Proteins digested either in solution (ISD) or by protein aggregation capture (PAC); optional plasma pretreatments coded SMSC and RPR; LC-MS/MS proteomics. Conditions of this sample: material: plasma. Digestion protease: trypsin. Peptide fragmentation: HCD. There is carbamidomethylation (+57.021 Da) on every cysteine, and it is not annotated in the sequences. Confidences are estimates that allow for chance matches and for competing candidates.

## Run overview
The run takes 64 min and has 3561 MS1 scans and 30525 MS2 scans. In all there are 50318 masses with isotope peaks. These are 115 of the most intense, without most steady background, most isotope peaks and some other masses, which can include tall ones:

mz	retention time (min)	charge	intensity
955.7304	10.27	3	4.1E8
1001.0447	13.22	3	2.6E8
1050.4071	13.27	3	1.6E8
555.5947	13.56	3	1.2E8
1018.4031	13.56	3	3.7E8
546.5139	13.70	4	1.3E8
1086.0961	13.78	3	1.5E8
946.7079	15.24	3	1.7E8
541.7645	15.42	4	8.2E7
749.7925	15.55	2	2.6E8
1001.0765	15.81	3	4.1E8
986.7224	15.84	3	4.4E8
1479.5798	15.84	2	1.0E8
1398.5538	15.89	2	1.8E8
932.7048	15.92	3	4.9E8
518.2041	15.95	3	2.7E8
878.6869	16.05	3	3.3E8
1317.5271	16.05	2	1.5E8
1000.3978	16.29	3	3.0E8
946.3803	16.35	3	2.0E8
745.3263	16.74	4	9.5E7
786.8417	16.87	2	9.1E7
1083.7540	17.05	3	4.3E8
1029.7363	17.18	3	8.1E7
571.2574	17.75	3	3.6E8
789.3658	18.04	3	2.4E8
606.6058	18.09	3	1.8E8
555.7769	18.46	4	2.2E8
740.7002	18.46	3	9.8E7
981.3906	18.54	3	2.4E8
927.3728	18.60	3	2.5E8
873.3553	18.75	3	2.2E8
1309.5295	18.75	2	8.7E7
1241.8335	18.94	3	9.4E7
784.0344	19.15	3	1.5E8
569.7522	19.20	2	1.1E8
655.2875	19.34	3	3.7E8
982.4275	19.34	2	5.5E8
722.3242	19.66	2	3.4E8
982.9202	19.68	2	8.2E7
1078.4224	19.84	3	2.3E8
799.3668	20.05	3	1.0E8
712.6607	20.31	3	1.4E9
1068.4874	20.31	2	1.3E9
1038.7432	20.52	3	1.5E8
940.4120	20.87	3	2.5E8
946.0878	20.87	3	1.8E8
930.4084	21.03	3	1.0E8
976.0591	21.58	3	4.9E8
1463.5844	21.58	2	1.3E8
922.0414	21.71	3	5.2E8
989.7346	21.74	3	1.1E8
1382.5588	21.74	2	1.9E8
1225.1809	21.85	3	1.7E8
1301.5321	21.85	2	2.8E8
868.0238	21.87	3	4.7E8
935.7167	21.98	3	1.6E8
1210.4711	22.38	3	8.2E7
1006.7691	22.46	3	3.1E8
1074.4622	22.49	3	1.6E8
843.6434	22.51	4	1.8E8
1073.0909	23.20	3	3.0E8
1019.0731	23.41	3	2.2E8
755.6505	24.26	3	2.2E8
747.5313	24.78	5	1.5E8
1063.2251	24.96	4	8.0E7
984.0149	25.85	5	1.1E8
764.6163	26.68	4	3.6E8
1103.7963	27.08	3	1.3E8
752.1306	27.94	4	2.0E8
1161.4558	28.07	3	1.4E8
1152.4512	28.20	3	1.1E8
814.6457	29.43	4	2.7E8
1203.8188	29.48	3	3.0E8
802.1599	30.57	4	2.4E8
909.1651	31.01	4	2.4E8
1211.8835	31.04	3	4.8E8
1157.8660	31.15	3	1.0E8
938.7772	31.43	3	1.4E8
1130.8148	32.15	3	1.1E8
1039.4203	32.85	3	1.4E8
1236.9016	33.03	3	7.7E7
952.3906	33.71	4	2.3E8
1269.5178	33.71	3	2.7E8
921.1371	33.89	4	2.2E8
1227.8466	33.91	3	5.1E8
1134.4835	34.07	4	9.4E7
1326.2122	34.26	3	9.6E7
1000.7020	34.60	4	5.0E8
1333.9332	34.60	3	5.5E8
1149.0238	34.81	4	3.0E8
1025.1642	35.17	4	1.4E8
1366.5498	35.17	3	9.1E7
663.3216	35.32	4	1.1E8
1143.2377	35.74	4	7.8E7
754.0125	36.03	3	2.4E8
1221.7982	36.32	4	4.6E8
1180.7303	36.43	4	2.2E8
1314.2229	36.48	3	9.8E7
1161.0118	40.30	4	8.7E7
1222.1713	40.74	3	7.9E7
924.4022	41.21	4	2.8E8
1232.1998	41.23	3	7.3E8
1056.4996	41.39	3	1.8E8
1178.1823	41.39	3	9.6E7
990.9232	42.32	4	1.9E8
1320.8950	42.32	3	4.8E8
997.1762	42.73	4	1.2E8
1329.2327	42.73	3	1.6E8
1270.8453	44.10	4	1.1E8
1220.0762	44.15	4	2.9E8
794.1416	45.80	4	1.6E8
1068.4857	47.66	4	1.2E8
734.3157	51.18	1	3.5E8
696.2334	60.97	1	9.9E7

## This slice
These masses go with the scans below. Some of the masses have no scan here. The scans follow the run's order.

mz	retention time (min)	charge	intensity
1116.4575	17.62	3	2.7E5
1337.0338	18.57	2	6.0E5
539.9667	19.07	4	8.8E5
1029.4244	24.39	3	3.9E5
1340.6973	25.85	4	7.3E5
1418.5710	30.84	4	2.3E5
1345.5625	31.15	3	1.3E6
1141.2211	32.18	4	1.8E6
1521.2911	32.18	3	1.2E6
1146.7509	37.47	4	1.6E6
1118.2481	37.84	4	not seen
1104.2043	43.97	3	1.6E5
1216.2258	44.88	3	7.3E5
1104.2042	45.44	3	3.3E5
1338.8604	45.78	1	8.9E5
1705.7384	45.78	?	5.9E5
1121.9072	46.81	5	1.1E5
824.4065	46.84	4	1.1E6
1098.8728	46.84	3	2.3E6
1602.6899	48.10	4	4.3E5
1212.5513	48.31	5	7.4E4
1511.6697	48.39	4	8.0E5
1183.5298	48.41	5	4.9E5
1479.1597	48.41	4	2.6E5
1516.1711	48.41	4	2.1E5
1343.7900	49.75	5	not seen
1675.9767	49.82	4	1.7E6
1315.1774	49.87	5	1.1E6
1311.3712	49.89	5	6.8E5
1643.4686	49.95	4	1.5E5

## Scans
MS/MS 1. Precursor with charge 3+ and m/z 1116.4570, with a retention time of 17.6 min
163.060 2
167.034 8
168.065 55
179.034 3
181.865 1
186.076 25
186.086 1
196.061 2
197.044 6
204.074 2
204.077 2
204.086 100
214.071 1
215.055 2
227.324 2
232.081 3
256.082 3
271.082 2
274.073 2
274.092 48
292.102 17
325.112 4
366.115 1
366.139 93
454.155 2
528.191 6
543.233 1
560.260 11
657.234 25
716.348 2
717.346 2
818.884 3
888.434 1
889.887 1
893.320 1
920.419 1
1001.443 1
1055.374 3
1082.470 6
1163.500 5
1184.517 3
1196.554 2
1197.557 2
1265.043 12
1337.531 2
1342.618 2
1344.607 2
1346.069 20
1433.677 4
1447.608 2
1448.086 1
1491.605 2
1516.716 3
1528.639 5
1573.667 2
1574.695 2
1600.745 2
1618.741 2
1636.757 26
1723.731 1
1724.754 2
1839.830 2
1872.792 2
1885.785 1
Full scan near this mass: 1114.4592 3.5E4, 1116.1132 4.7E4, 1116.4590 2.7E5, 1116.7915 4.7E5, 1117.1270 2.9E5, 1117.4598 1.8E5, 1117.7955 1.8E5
Fragment matches: y4 560.260, y6 716.348, y8 888.434, y4-NH3 543.233, ox HexNAc-2H2O 168.065, ox HexNAc-H2O 186.076, ox HexNAc 204.086, ox NeuAc-H2O 274.092, ox NeuAc 292.102, ox HexHexNAc 366.139, ox Hex2HexNAc 528.191, ox HexHexNAcNeuAc 657.234, Y0++ 717.346, Y1++ 818.884, Y2++ 920.419, Y3++ 1001.443, Y4++ 1082.470, Y5++ 1163.500, Y0 1433.677, Y1 1636.757, Y2 1839.830, internal AN 186.086
Ranked matches:
1. GTAN(+1913.68)TTTAGVPCQR, probability 90%

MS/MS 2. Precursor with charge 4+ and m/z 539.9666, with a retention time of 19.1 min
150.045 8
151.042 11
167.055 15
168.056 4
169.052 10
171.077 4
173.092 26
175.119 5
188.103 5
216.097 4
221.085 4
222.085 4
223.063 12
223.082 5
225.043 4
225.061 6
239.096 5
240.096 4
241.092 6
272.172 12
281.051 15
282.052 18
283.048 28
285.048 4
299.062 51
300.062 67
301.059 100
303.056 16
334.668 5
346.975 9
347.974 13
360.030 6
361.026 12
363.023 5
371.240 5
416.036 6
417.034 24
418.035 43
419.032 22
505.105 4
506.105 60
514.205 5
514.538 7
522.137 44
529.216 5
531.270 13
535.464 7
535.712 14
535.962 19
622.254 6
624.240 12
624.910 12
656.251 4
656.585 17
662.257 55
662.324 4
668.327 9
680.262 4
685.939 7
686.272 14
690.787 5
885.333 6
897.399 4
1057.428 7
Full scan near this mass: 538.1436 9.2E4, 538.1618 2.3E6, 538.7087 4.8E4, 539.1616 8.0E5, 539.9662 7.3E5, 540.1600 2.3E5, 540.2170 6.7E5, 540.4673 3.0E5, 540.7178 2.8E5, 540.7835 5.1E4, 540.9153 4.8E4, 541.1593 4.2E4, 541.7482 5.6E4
Fragment matches: y1 175.119, y2 272.172, y3 371.240, y4 531.270, y5 668.327, y5++ 334.668, y7 897.399, y8 1057.428, y8++ 529.216, y9++ 622.254, y10++ 690.787, y11+++ 514.205, y13++ 885.333, y14+++ 624.240, y15+++ 662.257, y16+++ 685.939, b2 173.092, prec-H2O++++ 535.464, prec-NH3++++ 535.712, y11+++ iso1 514.538, prec-NH3++++ iso1 535.962, y16+++ iso1 686.272
Ranked matches:
1. TANTNDCHWCNDHCVPR, probability 99%

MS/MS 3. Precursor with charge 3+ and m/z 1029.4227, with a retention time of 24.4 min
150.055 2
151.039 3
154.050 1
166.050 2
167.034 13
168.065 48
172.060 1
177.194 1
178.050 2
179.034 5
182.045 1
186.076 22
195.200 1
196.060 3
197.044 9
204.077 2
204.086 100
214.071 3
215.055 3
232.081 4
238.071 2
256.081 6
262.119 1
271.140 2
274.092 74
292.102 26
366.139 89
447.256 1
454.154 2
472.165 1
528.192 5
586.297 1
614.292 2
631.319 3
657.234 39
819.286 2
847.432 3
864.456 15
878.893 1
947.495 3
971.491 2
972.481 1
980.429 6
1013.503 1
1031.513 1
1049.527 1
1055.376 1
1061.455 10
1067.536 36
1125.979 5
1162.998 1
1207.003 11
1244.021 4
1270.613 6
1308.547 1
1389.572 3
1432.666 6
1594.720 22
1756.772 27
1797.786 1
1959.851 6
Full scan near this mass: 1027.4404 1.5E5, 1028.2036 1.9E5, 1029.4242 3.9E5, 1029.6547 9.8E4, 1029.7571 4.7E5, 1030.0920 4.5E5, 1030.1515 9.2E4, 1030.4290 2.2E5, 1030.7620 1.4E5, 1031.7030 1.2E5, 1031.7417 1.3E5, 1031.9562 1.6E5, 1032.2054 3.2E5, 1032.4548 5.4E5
Fragment matches: y4 447.256, b3 271.140, b6 631.319, b6-NH3 614.292, ox HexNAc-2H2O 168.065, ox HexNAc-H2O 186.076, ox HexNAc 204.086, ox NeuAc-H2O 274.092, ox NeuAc 292.102, ox HexHexNAc 366.139, ox Hex2HexNAc 528.192, ox HexHexNAcNeuAc 657.234, Y0 864.456, Y5++ 878.893, Y1 1067.536, Y2 1270.613, Y3 1432.666, Y4 1594.720, Y5 1756.772, internal NF 262.119
Ranked matches:
1. GVNFNVSK plus an N-glycan near 2222 Da; its composition is open, probability 90%

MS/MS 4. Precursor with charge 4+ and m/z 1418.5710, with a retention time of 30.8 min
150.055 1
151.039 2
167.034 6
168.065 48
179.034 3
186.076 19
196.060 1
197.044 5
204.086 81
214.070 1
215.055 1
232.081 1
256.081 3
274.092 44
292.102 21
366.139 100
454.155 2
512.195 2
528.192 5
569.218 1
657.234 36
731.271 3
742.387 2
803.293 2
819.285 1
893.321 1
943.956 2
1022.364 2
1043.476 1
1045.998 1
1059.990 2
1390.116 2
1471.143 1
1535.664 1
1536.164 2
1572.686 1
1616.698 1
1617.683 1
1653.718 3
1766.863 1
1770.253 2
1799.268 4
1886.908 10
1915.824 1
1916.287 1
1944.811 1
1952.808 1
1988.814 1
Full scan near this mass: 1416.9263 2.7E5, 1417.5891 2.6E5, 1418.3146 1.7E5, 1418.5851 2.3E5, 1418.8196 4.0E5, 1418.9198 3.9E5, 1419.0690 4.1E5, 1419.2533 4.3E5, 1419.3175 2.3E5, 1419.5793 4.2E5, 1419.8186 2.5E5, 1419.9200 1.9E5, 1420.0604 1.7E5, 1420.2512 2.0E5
Fragment matches: -
Ranked matches: no peptide assigned

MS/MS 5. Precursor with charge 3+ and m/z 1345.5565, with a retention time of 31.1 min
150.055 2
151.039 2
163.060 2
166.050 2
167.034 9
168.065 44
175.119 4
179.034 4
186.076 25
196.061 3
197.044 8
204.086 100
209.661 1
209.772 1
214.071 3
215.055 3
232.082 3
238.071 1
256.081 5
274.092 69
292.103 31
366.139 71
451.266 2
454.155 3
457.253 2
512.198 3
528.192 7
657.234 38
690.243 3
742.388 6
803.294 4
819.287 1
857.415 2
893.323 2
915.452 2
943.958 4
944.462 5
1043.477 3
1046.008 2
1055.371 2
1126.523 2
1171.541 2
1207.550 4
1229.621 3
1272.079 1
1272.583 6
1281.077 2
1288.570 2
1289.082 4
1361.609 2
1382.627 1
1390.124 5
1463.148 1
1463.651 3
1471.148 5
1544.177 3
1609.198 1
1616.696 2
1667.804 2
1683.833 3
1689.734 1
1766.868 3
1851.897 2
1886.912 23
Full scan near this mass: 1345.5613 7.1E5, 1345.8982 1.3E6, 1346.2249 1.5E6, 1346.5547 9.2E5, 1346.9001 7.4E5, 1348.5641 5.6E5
Fragment matches: y1 175.119, y3 451.266, y5 742.388, y6 857.415, y8 1043.477, y9 1171.541, y10 1272.583, ox HexNAc-2H2O 168.065, ox HexNAc-H2O 186.076, ox HexNAc 204.086, ox NeuAc-H2O 274.092, ox NeuAc 292.103, ox HexHexNAc 366.139, ox HexHexNAcFuc 512.198, ox Hex2HexNAc 528.192, ox HexHexNAcNeuAc 657.234, Y1++ 943.958, Y3++ 1126.523, Y4++ 1207.550, Y5++ 1288.570, Y0 1683.833, Y1 1886.912, Y1++ iso1 944.462, Y5++ iso1 1289.082
Ranked matches:
1. LAN(+2350.83)LTQGEDQYYLR, probability 90%

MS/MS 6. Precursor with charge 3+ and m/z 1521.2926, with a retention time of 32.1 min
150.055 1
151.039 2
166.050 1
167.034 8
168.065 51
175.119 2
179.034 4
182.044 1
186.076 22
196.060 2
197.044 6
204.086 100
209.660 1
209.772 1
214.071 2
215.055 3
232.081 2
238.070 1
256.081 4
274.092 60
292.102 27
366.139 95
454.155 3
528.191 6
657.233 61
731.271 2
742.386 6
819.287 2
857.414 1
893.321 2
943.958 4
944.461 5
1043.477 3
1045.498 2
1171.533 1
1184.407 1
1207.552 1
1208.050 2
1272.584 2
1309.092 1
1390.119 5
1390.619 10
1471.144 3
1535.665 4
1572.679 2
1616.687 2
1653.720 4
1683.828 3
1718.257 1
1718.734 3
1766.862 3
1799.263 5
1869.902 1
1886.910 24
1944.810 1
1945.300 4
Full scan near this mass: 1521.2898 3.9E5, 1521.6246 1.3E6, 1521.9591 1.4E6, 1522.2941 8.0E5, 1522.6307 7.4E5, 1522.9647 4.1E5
Fragment matches: y1 175.119, y5 742.386, y6 857.414, y8 1043.477, y9 1171.533, y10 1272.584, ox HexNAc-2H2O 168.065, ox HexNAc-H2O 186.076, ox HexNAc 204.086, ox NeuAc-H2O 274.092, ox NeuAc 292.102, ox HexHexNAc 366.139, ox Hex2HexNAc 528.191, ox HexHexNAcNeuAc 657.233, Y1++ 943.958, Y2++ 1045.498, Y4++ 1207.552, Y0 1683.828, Y1 1886.910, Y1++ iso1 944.461, Y4++ iso1 1208.050
Ranked matches:
1. LANLTQGEDQYYLR carrying about 2878 Da of N-glycan of unsettled composition, probability 90%

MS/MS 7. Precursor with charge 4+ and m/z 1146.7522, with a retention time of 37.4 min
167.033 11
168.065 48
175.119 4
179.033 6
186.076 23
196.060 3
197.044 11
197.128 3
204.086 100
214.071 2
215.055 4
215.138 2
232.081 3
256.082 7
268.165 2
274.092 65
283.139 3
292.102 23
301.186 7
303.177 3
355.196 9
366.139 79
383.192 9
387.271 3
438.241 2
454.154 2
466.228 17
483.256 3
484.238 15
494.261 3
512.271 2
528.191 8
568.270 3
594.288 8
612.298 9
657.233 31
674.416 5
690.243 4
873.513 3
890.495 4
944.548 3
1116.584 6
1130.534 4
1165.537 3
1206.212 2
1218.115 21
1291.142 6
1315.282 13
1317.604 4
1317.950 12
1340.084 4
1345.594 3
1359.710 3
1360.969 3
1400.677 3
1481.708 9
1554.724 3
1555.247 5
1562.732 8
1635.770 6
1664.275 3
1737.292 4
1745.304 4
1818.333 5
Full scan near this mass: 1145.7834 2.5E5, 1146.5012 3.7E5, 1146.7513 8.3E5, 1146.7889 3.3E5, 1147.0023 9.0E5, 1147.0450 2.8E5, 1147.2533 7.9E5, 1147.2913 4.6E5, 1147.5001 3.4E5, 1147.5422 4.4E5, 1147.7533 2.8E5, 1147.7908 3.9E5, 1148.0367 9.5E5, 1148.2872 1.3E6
Fragment matches: y1 175.119, y3 387.271, y6 674.416, y8 890.495, b6 612.298, b6-H2O 594.288, ox HexNAc-2H2O 168.065, ox HexNAc-H2O 186.076, ox HexNAc 204.086, ox NeuAc-H2O 274.092, ox NeuAc 292.102, ox HexHexNAc 366.139, ox Hex2HexNAc 528.191, ox HexHexNAcNeuAc 657.233, Y0++ 1116.584, Y1++ 1218.115, Y1+Fuc++ 1291.142, Y3++ 1400.677, Y4++ 1481.708, Y5++ 1562.732
Ranked matches:
1. LDAPTNLQFVN(+2350.83)ETDSTVLVR at M+1, probability 90%

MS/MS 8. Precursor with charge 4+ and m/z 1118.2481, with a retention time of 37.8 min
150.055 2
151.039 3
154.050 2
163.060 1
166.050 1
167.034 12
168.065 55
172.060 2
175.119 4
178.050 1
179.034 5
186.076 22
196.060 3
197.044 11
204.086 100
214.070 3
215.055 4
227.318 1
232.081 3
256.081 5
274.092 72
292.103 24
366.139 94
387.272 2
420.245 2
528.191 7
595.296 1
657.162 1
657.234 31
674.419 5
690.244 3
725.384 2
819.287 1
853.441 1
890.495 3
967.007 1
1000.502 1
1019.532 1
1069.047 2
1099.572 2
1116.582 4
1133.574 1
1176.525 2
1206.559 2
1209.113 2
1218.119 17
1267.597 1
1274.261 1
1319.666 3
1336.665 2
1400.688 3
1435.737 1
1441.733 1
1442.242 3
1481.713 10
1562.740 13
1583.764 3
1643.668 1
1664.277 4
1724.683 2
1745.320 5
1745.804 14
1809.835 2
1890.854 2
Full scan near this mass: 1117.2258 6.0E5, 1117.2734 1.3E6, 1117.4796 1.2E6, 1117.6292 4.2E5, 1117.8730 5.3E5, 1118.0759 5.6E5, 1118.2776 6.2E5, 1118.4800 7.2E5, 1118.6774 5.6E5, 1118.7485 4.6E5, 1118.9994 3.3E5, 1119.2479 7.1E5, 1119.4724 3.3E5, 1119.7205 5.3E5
Fragment matches: y1 175.119, y3 387.272, y6 674.419, y8 890.495, y9 1019.532, y10 1133.574, y17++ 967.007, b7 725.384, b8 853.441, b9 1000.502, b10 1099.572, ox HexNAc-2H2O 168.065, ox HexNAc-H2O 186.076, ox HexNAc 204.086, ox NeuAc-H2O 274.092, ox NeuAc 292.103, ox HexHexNAc 366.139, ox Hex2HexNAc 528.191, ox HexHexNAcNeuAc 657.234, Y0++ 1116.582, Y1++ 1218.119, Y2++ 1319.666, Y3++ 1400.688, Y4++ 1481.713, Y5++ 1562.740
Ranked matches:
1. LDAPTNLQFVNETDSTVLVR with an N-glycan of about 2238 Da, composition not settled, probability 90%

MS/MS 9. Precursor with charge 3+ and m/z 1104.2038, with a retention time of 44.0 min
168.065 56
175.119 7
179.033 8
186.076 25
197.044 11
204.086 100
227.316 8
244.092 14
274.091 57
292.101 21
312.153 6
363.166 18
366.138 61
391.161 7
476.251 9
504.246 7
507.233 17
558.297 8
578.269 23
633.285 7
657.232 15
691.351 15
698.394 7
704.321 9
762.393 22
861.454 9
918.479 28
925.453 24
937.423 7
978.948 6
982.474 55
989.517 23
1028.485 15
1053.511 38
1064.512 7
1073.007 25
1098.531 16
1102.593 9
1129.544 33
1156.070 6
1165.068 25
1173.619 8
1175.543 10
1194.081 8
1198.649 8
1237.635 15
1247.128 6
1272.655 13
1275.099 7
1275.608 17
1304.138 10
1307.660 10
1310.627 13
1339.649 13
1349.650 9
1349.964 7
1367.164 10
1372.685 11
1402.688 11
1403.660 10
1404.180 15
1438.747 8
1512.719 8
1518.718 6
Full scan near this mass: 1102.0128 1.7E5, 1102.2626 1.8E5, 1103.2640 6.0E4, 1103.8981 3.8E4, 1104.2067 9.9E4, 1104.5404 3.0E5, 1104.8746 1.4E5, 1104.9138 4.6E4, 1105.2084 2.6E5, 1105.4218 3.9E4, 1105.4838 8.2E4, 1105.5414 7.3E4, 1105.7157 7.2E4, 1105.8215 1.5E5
Fragment matches: y1 175.119, y4 507.233, y5 578.269, y6 691.351, y7 762.393, y8 925.453, y9 982.474, y10 1053.511, y12 1237.635, y22++ 1247.128, y23++ 1304.138, y24++ 1339.649, y25++ 1404.180, b3 244.092, b4 391.161, b5 504.246, b6 633.285, b7 704.321, b16++ 937.423, b19++ 1073.007, b20++ 1129.544, b21++ 1165.068, b23++ 1275.099, b24++ 1310.627, b25++ 1367.164, b26++ 1402.688, y7-CH4SO 698.394, y8-CH4SO 861.454, y9-CH4SO 918.479, y10-CH4SO 989.517, y11-CH4SO 1102.593, y24-CH4SO++ 1307.660, b17-H2O++ 978.948, b18-H2O++ 1028.485, b21-H2O++ 1156.070, a4 363.166, a5 476.251, prec-NH3+++ 1098.531, b23++ iso1 1275.608
Ranked matches:
1. AGDFLEANYMNLQRSYTVAIAGYALAQM(+15.99)GR, probability 99%

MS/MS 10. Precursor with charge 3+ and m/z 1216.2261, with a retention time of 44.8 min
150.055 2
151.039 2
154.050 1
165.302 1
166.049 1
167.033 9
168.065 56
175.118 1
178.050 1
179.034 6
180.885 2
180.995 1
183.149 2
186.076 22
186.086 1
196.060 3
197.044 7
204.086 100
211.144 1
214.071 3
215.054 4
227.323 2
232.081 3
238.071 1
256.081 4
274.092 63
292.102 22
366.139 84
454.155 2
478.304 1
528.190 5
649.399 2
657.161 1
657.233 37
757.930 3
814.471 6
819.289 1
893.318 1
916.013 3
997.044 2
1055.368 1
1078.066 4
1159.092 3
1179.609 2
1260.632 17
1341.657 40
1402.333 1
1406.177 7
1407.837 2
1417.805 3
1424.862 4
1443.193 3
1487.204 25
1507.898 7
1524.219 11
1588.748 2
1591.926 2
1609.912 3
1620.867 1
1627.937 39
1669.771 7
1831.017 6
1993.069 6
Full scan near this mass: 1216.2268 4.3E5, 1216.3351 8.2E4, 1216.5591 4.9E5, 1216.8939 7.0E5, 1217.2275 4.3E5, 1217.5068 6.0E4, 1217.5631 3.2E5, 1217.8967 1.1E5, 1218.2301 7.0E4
Fragment matches: y1 175.118, y5 649.399, b2 211.144, b5 478.304, a2 183.149, ox HexNAc-2H2O 168.065, ox HexNAc-H2O 186.076, ox HexNAc 204.086, ox NeuAc-H2O 274.092, ox NeuAc 292.102, ox HexHexNAc 366.139, ox Hex2HexNAc 528.190, ox HexHexNAcNeuAc 657.233, Y1++ 814.471, Y2++ 916.013, Y3++ 997.044, Y4++ 1078.066, Y5++ 1159.092, Y0 1424.862, Y1 1627.937, Y2 1831.017, Y3 1993.069, internal AN 186.086
Ranked matches:
1. LPPGLLANFTLLR, glycosylated (about 2222 Da of glycan, composition uncertain), probability 90%

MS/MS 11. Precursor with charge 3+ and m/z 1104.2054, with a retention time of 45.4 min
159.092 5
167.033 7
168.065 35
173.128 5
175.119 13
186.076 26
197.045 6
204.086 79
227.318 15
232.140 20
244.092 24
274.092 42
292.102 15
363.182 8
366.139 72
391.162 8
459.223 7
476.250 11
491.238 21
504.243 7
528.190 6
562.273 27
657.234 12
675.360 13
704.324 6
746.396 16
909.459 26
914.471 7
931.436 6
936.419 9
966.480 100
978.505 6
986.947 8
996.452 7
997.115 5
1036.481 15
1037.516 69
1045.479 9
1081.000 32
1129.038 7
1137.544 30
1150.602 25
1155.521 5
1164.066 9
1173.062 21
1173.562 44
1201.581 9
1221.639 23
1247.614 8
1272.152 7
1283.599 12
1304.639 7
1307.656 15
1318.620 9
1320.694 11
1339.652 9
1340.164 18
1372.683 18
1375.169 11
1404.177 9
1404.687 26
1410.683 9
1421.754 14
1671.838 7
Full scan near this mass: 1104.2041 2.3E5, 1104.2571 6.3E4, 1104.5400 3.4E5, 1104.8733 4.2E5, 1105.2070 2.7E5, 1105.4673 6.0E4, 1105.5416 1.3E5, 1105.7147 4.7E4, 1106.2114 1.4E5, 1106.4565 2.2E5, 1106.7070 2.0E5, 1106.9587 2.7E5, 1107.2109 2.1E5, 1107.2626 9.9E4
Same precursor as scan 9. A modification may sit on another residue here, which would move the fragments between the two sites. Shared peaks include scan 9's b3, b4, b5, b7, y1, y24++ and y25++.
Fragment matches: y1 175.119, y2 232.140, y3 363.182, y4 491.238, y5 562.273, y6 675.360, y7 746.396, y8 909.459, y9 966.480, y10 1037.516, y11 1150.602, y12 1221.639, y13 1320.694, y14 1421.754, y16 1671.838, y17++ 914.471, y18++ 978.505, y24++ 1339.652, y25++ 1404.177, b3 244.092, b4 391.162, b5 504.243, b7 704.324, b18++ 1045.479, b19++ 1081.000, b20++ 1137.544, b21++ 1173.062, b22++ 1201.581, b24++ 1318.620, b25++ 1375.169, b26++ 1410.683, y24-CH4SO++ 1307.656, b16-H2O++ 936.419, b17-H2O++ 986.947, b18-H2O++ 1036.481, b20-NH3++ 1129.038, b21-H2O++ 1164.066, a5 476.250, b21++ iso1 1173.562, y24++ iso1 1340.164, y25++ iso1 1404.687
Ranked matches:
1. AGDFLEANYM(+15.99)NLQRSYTVAIAGYALAQMGR, probability 99%

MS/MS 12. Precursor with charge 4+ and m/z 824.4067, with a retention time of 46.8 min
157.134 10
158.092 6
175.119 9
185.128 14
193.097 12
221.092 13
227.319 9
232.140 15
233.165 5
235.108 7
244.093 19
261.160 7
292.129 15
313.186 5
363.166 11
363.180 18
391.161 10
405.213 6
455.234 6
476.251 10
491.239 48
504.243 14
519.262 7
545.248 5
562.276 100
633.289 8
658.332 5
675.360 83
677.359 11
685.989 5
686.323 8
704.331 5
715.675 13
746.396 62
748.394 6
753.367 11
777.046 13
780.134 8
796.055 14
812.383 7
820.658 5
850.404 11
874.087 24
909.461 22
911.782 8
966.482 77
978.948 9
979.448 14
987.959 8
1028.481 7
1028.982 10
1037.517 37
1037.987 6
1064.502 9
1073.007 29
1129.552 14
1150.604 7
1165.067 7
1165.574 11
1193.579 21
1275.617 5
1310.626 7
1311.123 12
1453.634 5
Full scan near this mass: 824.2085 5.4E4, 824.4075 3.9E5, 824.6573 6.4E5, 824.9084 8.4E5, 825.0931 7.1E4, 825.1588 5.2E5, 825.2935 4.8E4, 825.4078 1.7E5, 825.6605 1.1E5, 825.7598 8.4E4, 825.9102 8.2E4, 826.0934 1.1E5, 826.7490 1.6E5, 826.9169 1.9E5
Compared with scan 9, this peptide measures about 15.99 Da lighter. The peaks in common include scan 9's b5, b6, b7, b19++, b20++, b21++, b24++ and y1. Shifted by that mass: that scan's y4 to 491.239, y5 to 562.276, y6 to 675.360, y7 to 746.396, y8 to 909.461.
Fragment matches: y1 175.119, y2 232.140, y3 363.180, y4 491.239, y5 562.276, y6 675.360, y7 746.396, y8 909.461, y8++ 455.234, y9 966.482, y10 1037.517, y10++ 519.262, y11 1150.604, b3 244.093, b4 391.161, b5 504.243, b6 633.289, b7 704.331, b14++ 812.383, b17++ 987.959, b19++ 1073.007, b20++ 1129.552, b21++ 1165.067, b22++ 1193.579, b24++ 1310.626, y1-NH3 158.092, y5-NH3 545.248, y6-NH3 658.332, b17-H2O++ 978.948, b17-NH3++ 979.448, b18-H2O++ 1028.481, b18-NH3++ 1028.982, b19-NH3++ 1064.502, a4 363.166, a5 476.251, internal AI-CO 157.134, internal AI 185.128, internal GY-CO 193.097, internal GY 221.092, internal FL-CO 233.165, internal YA 235.108, internal FL 261.160, internal AGY 292.129, internal LAQ 313.186, internal IAGY 405.213, b21++ iso1 1165.574, b24++ iso1 1311.123
Ranked matches:
1. AGDFLEANYMNLQRSYTVAIAGYALAQMGR, probability 99%

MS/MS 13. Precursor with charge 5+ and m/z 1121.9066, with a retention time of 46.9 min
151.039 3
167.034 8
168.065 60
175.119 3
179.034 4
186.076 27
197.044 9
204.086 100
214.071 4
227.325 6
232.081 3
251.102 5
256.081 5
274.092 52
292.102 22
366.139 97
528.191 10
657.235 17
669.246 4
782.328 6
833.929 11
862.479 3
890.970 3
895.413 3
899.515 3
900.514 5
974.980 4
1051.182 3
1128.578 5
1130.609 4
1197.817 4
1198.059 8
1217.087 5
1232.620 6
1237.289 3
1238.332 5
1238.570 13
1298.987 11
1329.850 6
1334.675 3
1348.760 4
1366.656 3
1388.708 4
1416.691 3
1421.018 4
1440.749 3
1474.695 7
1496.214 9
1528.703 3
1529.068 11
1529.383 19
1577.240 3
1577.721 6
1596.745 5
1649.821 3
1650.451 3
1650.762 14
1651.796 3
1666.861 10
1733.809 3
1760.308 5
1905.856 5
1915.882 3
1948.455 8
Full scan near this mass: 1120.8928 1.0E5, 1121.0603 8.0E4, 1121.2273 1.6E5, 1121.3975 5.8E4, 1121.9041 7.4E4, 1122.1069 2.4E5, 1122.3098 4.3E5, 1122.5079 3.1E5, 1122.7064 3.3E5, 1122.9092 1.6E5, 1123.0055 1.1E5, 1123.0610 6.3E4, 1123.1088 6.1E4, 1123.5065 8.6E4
Fragment matches: y1 175.119, y7 862.479, y9 1128.578, y12 1440.749, y14 1666.861, y14++ 833.929, y23++ 1334.675, b6 669.246, b7 782.328, b8 895.413, y14-NH3 1649.821, b22-H2O++ 1217.087, ox HexNAc-2H2O 168.065, ox HexNAc-H2O 186.076, ox HexNAc 204.086, ox NeuAc-H2O 274.092, ox NeuAc 292.102, ox HexHexNAc 366.139, ox Hex2HexNAc 528.191, ox HexHexNAcNeuAc 657.235, Y1+++ 1298.987, Y2+++ 1366.656, Y4+++ 1474.695, Y5+++ 1528.703
Ranked matches:
1. ADTHDEILEGLNFN(+1913.68)LTEIPEAQIHEGFQELLR, probability 90%

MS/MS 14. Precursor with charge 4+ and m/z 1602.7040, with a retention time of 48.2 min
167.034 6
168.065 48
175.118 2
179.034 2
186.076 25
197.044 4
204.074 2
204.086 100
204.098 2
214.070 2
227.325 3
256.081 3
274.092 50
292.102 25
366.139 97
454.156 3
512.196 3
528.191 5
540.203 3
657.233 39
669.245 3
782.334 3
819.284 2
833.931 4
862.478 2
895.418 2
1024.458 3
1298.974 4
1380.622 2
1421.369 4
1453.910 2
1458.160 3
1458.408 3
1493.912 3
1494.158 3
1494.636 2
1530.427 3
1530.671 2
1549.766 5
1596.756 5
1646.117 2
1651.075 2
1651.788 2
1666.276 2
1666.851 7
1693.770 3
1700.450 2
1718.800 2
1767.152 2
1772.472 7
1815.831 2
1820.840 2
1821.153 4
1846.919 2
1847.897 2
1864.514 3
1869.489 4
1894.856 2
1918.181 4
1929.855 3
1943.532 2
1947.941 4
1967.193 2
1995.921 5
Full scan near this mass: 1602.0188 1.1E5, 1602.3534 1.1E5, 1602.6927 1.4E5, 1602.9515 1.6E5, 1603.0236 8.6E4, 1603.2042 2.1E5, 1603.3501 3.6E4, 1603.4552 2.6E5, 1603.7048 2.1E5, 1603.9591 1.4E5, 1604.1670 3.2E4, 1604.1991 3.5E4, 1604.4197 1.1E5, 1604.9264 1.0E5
Fragment matches: -
Ranked matches: not identified

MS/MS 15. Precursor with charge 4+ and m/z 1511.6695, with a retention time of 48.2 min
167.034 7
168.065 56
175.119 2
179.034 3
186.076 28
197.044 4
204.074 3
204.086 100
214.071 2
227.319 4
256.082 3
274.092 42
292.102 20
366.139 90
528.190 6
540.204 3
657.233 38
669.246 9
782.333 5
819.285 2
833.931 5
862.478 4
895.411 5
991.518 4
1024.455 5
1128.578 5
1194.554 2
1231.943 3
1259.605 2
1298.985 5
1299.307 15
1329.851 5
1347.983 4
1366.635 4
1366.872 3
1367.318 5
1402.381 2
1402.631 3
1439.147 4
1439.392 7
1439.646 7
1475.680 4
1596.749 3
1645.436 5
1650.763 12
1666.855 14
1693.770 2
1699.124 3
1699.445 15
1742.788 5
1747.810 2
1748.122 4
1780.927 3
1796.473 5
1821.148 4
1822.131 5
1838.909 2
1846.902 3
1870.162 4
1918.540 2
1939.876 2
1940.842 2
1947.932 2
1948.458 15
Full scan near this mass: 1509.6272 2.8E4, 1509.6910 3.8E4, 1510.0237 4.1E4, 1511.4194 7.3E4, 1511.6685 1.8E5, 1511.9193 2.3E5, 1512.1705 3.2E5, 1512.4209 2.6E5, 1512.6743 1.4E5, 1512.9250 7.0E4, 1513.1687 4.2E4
Fragment matches: -
Ranked matches: unassigned

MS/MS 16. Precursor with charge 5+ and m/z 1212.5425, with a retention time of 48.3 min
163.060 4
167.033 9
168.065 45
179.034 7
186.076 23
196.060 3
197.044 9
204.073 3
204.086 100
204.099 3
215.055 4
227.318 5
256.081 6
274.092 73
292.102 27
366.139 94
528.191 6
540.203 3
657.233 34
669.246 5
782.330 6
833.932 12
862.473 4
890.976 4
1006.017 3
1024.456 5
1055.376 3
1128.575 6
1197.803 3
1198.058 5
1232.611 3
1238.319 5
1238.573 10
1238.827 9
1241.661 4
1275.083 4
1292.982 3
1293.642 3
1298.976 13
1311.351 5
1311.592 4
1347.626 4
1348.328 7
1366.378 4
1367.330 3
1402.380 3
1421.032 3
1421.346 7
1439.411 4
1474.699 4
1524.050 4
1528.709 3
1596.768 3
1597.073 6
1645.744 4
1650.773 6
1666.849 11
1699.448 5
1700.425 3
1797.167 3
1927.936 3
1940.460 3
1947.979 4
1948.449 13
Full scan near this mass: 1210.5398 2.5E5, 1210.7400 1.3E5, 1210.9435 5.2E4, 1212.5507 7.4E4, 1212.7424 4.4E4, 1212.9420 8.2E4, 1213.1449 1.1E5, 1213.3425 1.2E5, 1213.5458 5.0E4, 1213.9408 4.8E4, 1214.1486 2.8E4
Fragment matches: y7 862.473, y9 1128.575, y10 1241.661, y14 1666.849, y14++ 833.932, b5 540.203, b6 669.246, b7 782.330, b9 1024.456, ox HexNAc-2H2O 168.065, ox HexNAc-H2O 186.076, ox HexNAc 204.086, ox NeuAc-H2O 274.092, ox NeuAc 292.102, ox HexHexNAc 366.139, ox Hex2HexNAc 528.191, ox HexHexNAcNeuAc 657.233, Y1+++ 1298.976, Y4+++ 1474.699, Y5+++ 1528.709
Ranked matches:
1. ADTHDEILEGLNFN(+2366.83)LTEIPEAQIHEGFQELLR, probability 90%

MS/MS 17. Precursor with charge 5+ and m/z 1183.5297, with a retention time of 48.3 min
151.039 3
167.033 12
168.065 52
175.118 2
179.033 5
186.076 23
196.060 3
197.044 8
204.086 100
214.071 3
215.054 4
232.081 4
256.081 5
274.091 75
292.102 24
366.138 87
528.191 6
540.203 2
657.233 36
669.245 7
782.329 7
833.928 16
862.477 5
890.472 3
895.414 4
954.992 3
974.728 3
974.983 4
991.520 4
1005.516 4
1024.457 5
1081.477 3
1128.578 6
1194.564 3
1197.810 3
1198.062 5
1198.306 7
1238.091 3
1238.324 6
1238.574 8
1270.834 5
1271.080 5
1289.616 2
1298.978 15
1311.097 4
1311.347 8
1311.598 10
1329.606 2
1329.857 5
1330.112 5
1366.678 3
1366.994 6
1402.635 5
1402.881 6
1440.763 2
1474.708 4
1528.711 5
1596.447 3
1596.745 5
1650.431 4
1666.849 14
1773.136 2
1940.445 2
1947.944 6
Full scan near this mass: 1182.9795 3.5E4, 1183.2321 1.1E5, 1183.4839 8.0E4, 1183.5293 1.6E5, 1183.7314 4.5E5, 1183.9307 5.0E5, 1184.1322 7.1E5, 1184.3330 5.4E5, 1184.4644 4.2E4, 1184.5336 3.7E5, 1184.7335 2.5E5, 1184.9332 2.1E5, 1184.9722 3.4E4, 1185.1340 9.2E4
Fragment matches: y1 175.118, y7 862.477, y8 991.520, y9 1128.578, y12 1440.763, y14 1666.849, y14++ 833.928, y15++ 890.472, y16++ 954.992, y17++ 1005.516, b5 540.203, b6 669.245, b7 782.329, b8 895.414, b9 1024.457, b10 1081.477, b11 1194.564, ox HexNAc-2H2O 168.065, ox HexNAc-H2O 186.076, ox HexNAc 204.086, ox NeuAc-H2O 274.091, ox NeuAc 292.102, ox HexHexNAc 366.138, ox Hex2HexNAc 528.191, ox HexHexNAcNeuAc 657.233, Y1+++ 1298.978, Y4+++ 1474.708, Y5+++ 1528.711, Y1++ 1947.944
Ranked matches:
1. ADTHDEILEGLNFNLTEIPEAQIHEGFQELLR, glycosylated (about 2222 Da of glycan, composition uncertain), probability 90%

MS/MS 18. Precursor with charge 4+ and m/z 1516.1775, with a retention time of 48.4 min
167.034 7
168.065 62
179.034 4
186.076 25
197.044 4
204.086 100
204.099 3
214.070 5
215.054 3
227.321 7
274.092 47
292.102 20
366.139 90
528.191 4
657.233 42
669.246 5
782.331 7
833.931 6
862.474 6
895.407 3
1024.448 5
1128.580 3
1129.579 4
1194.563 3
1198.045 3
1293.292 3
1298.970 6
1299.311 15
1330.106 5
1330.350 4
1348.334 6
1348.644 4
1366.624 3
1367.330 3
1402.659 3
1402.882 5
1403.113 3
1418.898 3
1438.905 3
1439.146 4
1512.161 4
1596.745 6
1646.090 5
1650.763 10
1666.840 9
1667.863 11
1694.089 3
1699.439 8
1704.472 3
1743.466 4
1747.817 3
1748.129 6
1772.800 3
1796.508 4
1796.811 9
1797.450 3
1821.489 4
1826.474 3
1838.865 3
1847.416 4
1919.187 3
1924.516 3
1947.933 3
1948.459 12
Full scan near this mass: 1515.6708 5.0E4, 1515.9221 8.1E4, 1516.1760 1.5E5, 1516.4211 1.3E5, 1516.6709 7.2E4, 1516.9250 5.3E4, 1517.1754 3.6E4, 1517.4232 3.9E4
Fragment matches: -
Ranked matches: none found

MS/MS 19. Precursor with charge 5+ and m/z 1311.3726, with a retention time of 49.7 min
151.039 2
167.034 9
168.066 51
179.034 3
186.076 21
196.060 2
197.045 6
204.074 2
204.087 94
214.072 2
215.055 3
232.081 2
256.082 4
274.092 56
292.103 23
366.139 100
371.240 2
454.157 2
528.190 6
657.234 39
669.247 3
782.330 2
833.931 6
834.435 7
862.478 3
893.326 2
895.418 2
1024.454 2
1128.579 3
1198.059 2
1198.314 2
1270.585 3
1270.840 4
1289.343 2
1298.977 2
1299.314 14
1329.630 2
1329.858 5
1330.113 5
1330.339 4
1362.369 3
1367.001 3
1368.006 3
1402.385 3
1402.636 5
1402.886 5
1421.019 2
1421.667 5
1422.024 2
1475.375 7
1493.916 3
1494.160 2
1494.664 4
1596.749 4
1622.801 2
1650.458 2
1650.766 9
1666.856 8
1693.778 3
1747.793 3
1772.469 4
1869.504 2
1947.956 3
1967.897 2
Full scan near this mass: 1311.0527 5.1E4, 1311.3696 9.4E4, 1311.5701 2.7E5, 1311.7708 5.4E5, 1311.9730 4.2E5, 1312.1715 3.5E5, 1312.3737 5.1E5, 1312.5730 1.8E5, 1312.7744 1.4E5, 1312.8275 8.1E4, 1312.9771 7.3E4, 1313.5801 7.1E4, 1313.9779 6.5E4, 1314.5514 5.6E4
Fragment matches: -
Ranked matches: no confident match

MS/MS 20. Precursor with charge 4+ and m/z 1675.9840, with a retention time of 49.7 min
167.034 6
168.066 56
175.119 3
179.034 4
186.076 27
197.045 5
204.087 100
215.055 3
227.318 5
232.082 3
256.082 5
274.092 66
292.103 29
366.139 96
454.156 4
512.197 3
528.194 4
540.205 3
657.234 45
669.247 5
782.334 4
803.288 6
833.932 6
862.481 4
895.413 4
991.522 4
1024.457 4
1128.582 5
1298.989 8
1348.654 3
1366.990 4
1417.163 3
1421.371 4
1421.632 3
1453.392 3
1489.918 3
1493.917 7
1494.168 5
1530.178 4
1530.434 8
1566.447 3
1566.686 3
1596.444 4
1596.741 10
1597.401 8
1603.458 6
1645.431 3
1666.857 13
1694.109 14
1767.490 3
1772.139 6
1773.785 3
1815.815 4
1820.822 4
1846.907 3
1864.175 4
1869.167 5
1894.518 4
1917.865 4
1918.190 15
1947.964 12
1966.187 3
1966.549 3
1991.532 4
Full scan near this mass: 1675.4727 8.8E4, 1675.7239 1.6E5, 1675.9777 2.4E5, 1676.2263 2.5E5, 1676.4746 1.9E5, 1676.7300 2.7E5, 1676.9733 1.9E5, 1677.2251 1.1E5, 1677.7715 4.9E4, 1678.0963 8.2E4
Fragment matches: -
Ranked matches: not identified

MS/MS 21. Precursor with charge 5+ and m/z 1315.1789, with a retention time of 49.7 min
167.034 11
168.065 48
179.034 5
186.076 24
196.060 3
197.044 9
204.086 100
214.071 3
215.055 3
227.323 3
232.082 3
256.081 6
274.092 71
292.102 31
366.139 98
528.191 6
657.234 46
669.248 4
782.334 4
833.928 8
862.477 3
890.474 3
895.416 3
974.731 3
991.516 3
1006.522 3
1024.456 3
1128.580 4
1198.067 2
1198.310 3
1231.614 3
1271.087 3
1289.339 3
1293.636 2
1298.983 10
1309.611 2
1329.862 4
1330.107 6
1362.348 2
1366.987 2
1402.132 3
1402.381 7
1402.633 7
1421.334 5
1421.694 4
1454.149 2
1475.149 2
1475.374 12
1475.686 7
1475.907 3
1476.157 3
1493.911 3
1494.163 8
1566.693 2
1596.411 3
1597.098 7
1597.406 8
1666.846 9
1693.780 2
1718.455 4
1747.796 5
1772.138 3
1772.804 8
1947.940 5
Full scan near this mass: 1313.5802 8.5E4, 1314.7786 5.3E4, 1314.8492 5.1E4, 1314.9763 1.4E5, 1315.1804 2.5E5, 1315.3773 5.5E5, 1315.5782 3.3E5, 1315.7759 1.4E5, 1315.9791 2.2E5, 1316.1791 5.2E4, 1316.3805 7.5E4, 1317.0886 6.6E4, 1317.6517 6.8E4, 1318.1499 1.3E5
Fragment matches: -
Ranked matches: none found

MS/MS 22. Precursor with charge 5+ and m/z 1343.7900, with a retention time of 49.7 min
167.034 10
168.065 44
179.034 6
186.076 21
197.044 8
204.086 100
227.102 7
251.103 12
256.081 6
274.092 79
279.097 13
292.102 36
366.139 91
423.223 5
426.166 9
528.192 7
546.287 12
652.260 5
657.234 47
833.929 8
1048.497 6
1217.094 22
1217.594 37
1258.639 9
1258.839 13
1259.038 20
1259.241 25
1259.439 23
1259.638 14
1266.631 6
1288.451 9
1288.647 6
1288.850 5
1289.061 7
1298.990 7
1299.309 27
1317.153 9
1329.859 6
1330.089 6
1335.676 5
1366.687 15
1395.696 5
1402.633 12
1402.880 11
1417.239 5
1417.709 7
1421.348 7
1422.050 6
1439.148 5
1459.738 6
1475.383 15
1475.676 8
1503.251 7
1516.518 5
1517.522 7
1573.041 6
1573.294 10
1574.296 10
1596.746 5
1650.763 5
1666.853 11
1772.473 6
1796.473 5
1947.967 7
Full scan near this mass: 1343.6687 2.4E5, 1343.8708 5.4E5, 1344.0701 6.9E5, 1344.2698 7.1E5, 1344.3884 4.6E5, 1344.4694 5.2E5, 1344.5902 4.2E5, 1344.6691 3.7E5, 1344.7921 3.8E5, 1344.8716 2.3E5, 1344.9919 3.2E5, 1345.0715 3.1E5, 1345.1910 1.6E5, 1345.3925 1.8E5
Fragment matches: -
Ranked matches: not identified

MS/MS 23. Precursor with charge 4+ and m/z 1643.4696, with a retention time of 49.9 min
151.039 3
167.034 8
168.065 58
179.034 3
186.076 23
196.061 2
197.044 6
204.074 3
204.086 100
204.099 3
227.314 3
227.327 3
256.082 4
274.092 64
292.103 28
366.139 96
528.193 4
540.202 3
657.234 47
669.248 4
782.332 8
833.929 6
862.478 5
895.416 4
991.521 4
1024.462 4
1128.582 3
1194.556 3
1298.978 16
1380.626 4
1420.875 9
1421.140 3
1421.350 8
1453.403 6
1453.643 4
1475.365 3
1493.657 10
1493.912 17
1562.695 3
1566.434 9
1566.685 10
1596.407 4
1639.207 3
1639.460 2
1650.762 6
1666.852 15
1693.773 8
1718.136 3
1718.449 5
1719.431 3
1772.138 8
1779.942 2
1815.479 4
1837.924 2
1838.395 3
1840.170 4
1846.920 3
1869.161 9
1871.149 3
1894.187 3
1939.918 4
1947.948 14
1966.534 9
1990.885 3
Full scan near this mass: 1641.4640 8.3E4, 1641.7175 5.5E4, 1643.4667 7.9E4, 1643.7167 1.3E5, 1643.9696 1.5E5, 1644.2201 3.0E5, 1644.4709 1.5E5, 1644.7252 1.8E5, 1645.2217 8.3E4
Fragment matches: -
Ranked matches: none found

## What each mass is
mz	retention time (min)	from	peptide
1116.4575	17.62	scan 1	GTAN(+1913.68)TTTAGVPCQR
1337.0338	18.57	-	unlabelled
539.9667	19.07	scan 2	TANTNDCHWCNDHCVPR
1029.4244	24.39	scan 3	GVNFNVSK, glycosylated (about 2222 Da of glycan, composition uncertain)
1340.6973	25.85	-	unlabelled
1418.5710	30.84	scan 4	unlabelled
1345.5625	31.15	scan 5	LAN(+2350.83)LTQGEDQYYLR
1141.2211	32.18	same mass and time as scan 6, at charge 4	LANLTQGEDQYYLR, glycosylated (about 2878 Da of glycan, composition uncertain)
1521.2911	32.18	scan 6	LANLTQGEDQYYLR plus an N-glycan near 2878 Da; its composition is open
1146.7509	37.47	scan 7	LDAPTNLQFVN(+2350.83)ETDSTVLVR at M+1
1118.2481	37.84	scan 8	LDAPTNLQFVNETDSTVLVR with an N-glycan of about 2238 Da, composition not settled
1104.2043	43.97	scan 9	AGDFLEANYMNLQRSYTVAIAGYALAQM(+15.99)GR
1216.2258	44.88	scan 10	LPPGLLANFTLLR plus an N-glycan near 2222 Da; its composition is open
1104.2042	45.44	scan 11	AGDFLEANYM(+15.99)NLQRSYTVAIAGYALAQMGR
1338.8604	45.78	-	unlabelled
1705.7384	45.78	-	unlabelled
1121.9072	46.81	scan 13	ADTHDEILEGLNFN(+1913.68)LTEIPEAQIHEGFQELLR
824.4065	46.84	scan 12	AGDFLEANYMNLQRSYTVAIAGYALAQMGR
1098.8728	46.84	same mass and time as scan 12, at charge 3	AGDFLEANYMNLQRSYTVAIAGYALAQMGR
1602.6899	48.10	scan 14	unlabelled
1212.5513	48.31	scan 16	ADTHDEILEGLNFN(+2366.83)LTEIPEAQIHEGFQELLR
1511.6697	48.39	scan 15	unlabelled
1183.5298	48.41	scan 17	ADTHDEILEGLNFNLTEIPEAQIHEGFQELLR with an N-glycan of about 2222 Da, composition not settled
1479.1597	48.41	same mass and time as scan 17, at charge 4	ADTHDEILEGLNFNLTEIPEAQIHEGFQELLR, glycosylated (about 2222 Da of glycan, composition uncertain)
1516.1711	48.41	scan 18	unlabelled
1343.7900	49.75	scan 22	unlabelled
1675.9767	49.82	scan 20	unlabelled
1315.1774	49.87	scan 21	unlabelled
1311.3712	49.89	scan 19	unlabelled
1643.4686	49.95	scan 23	unlabelled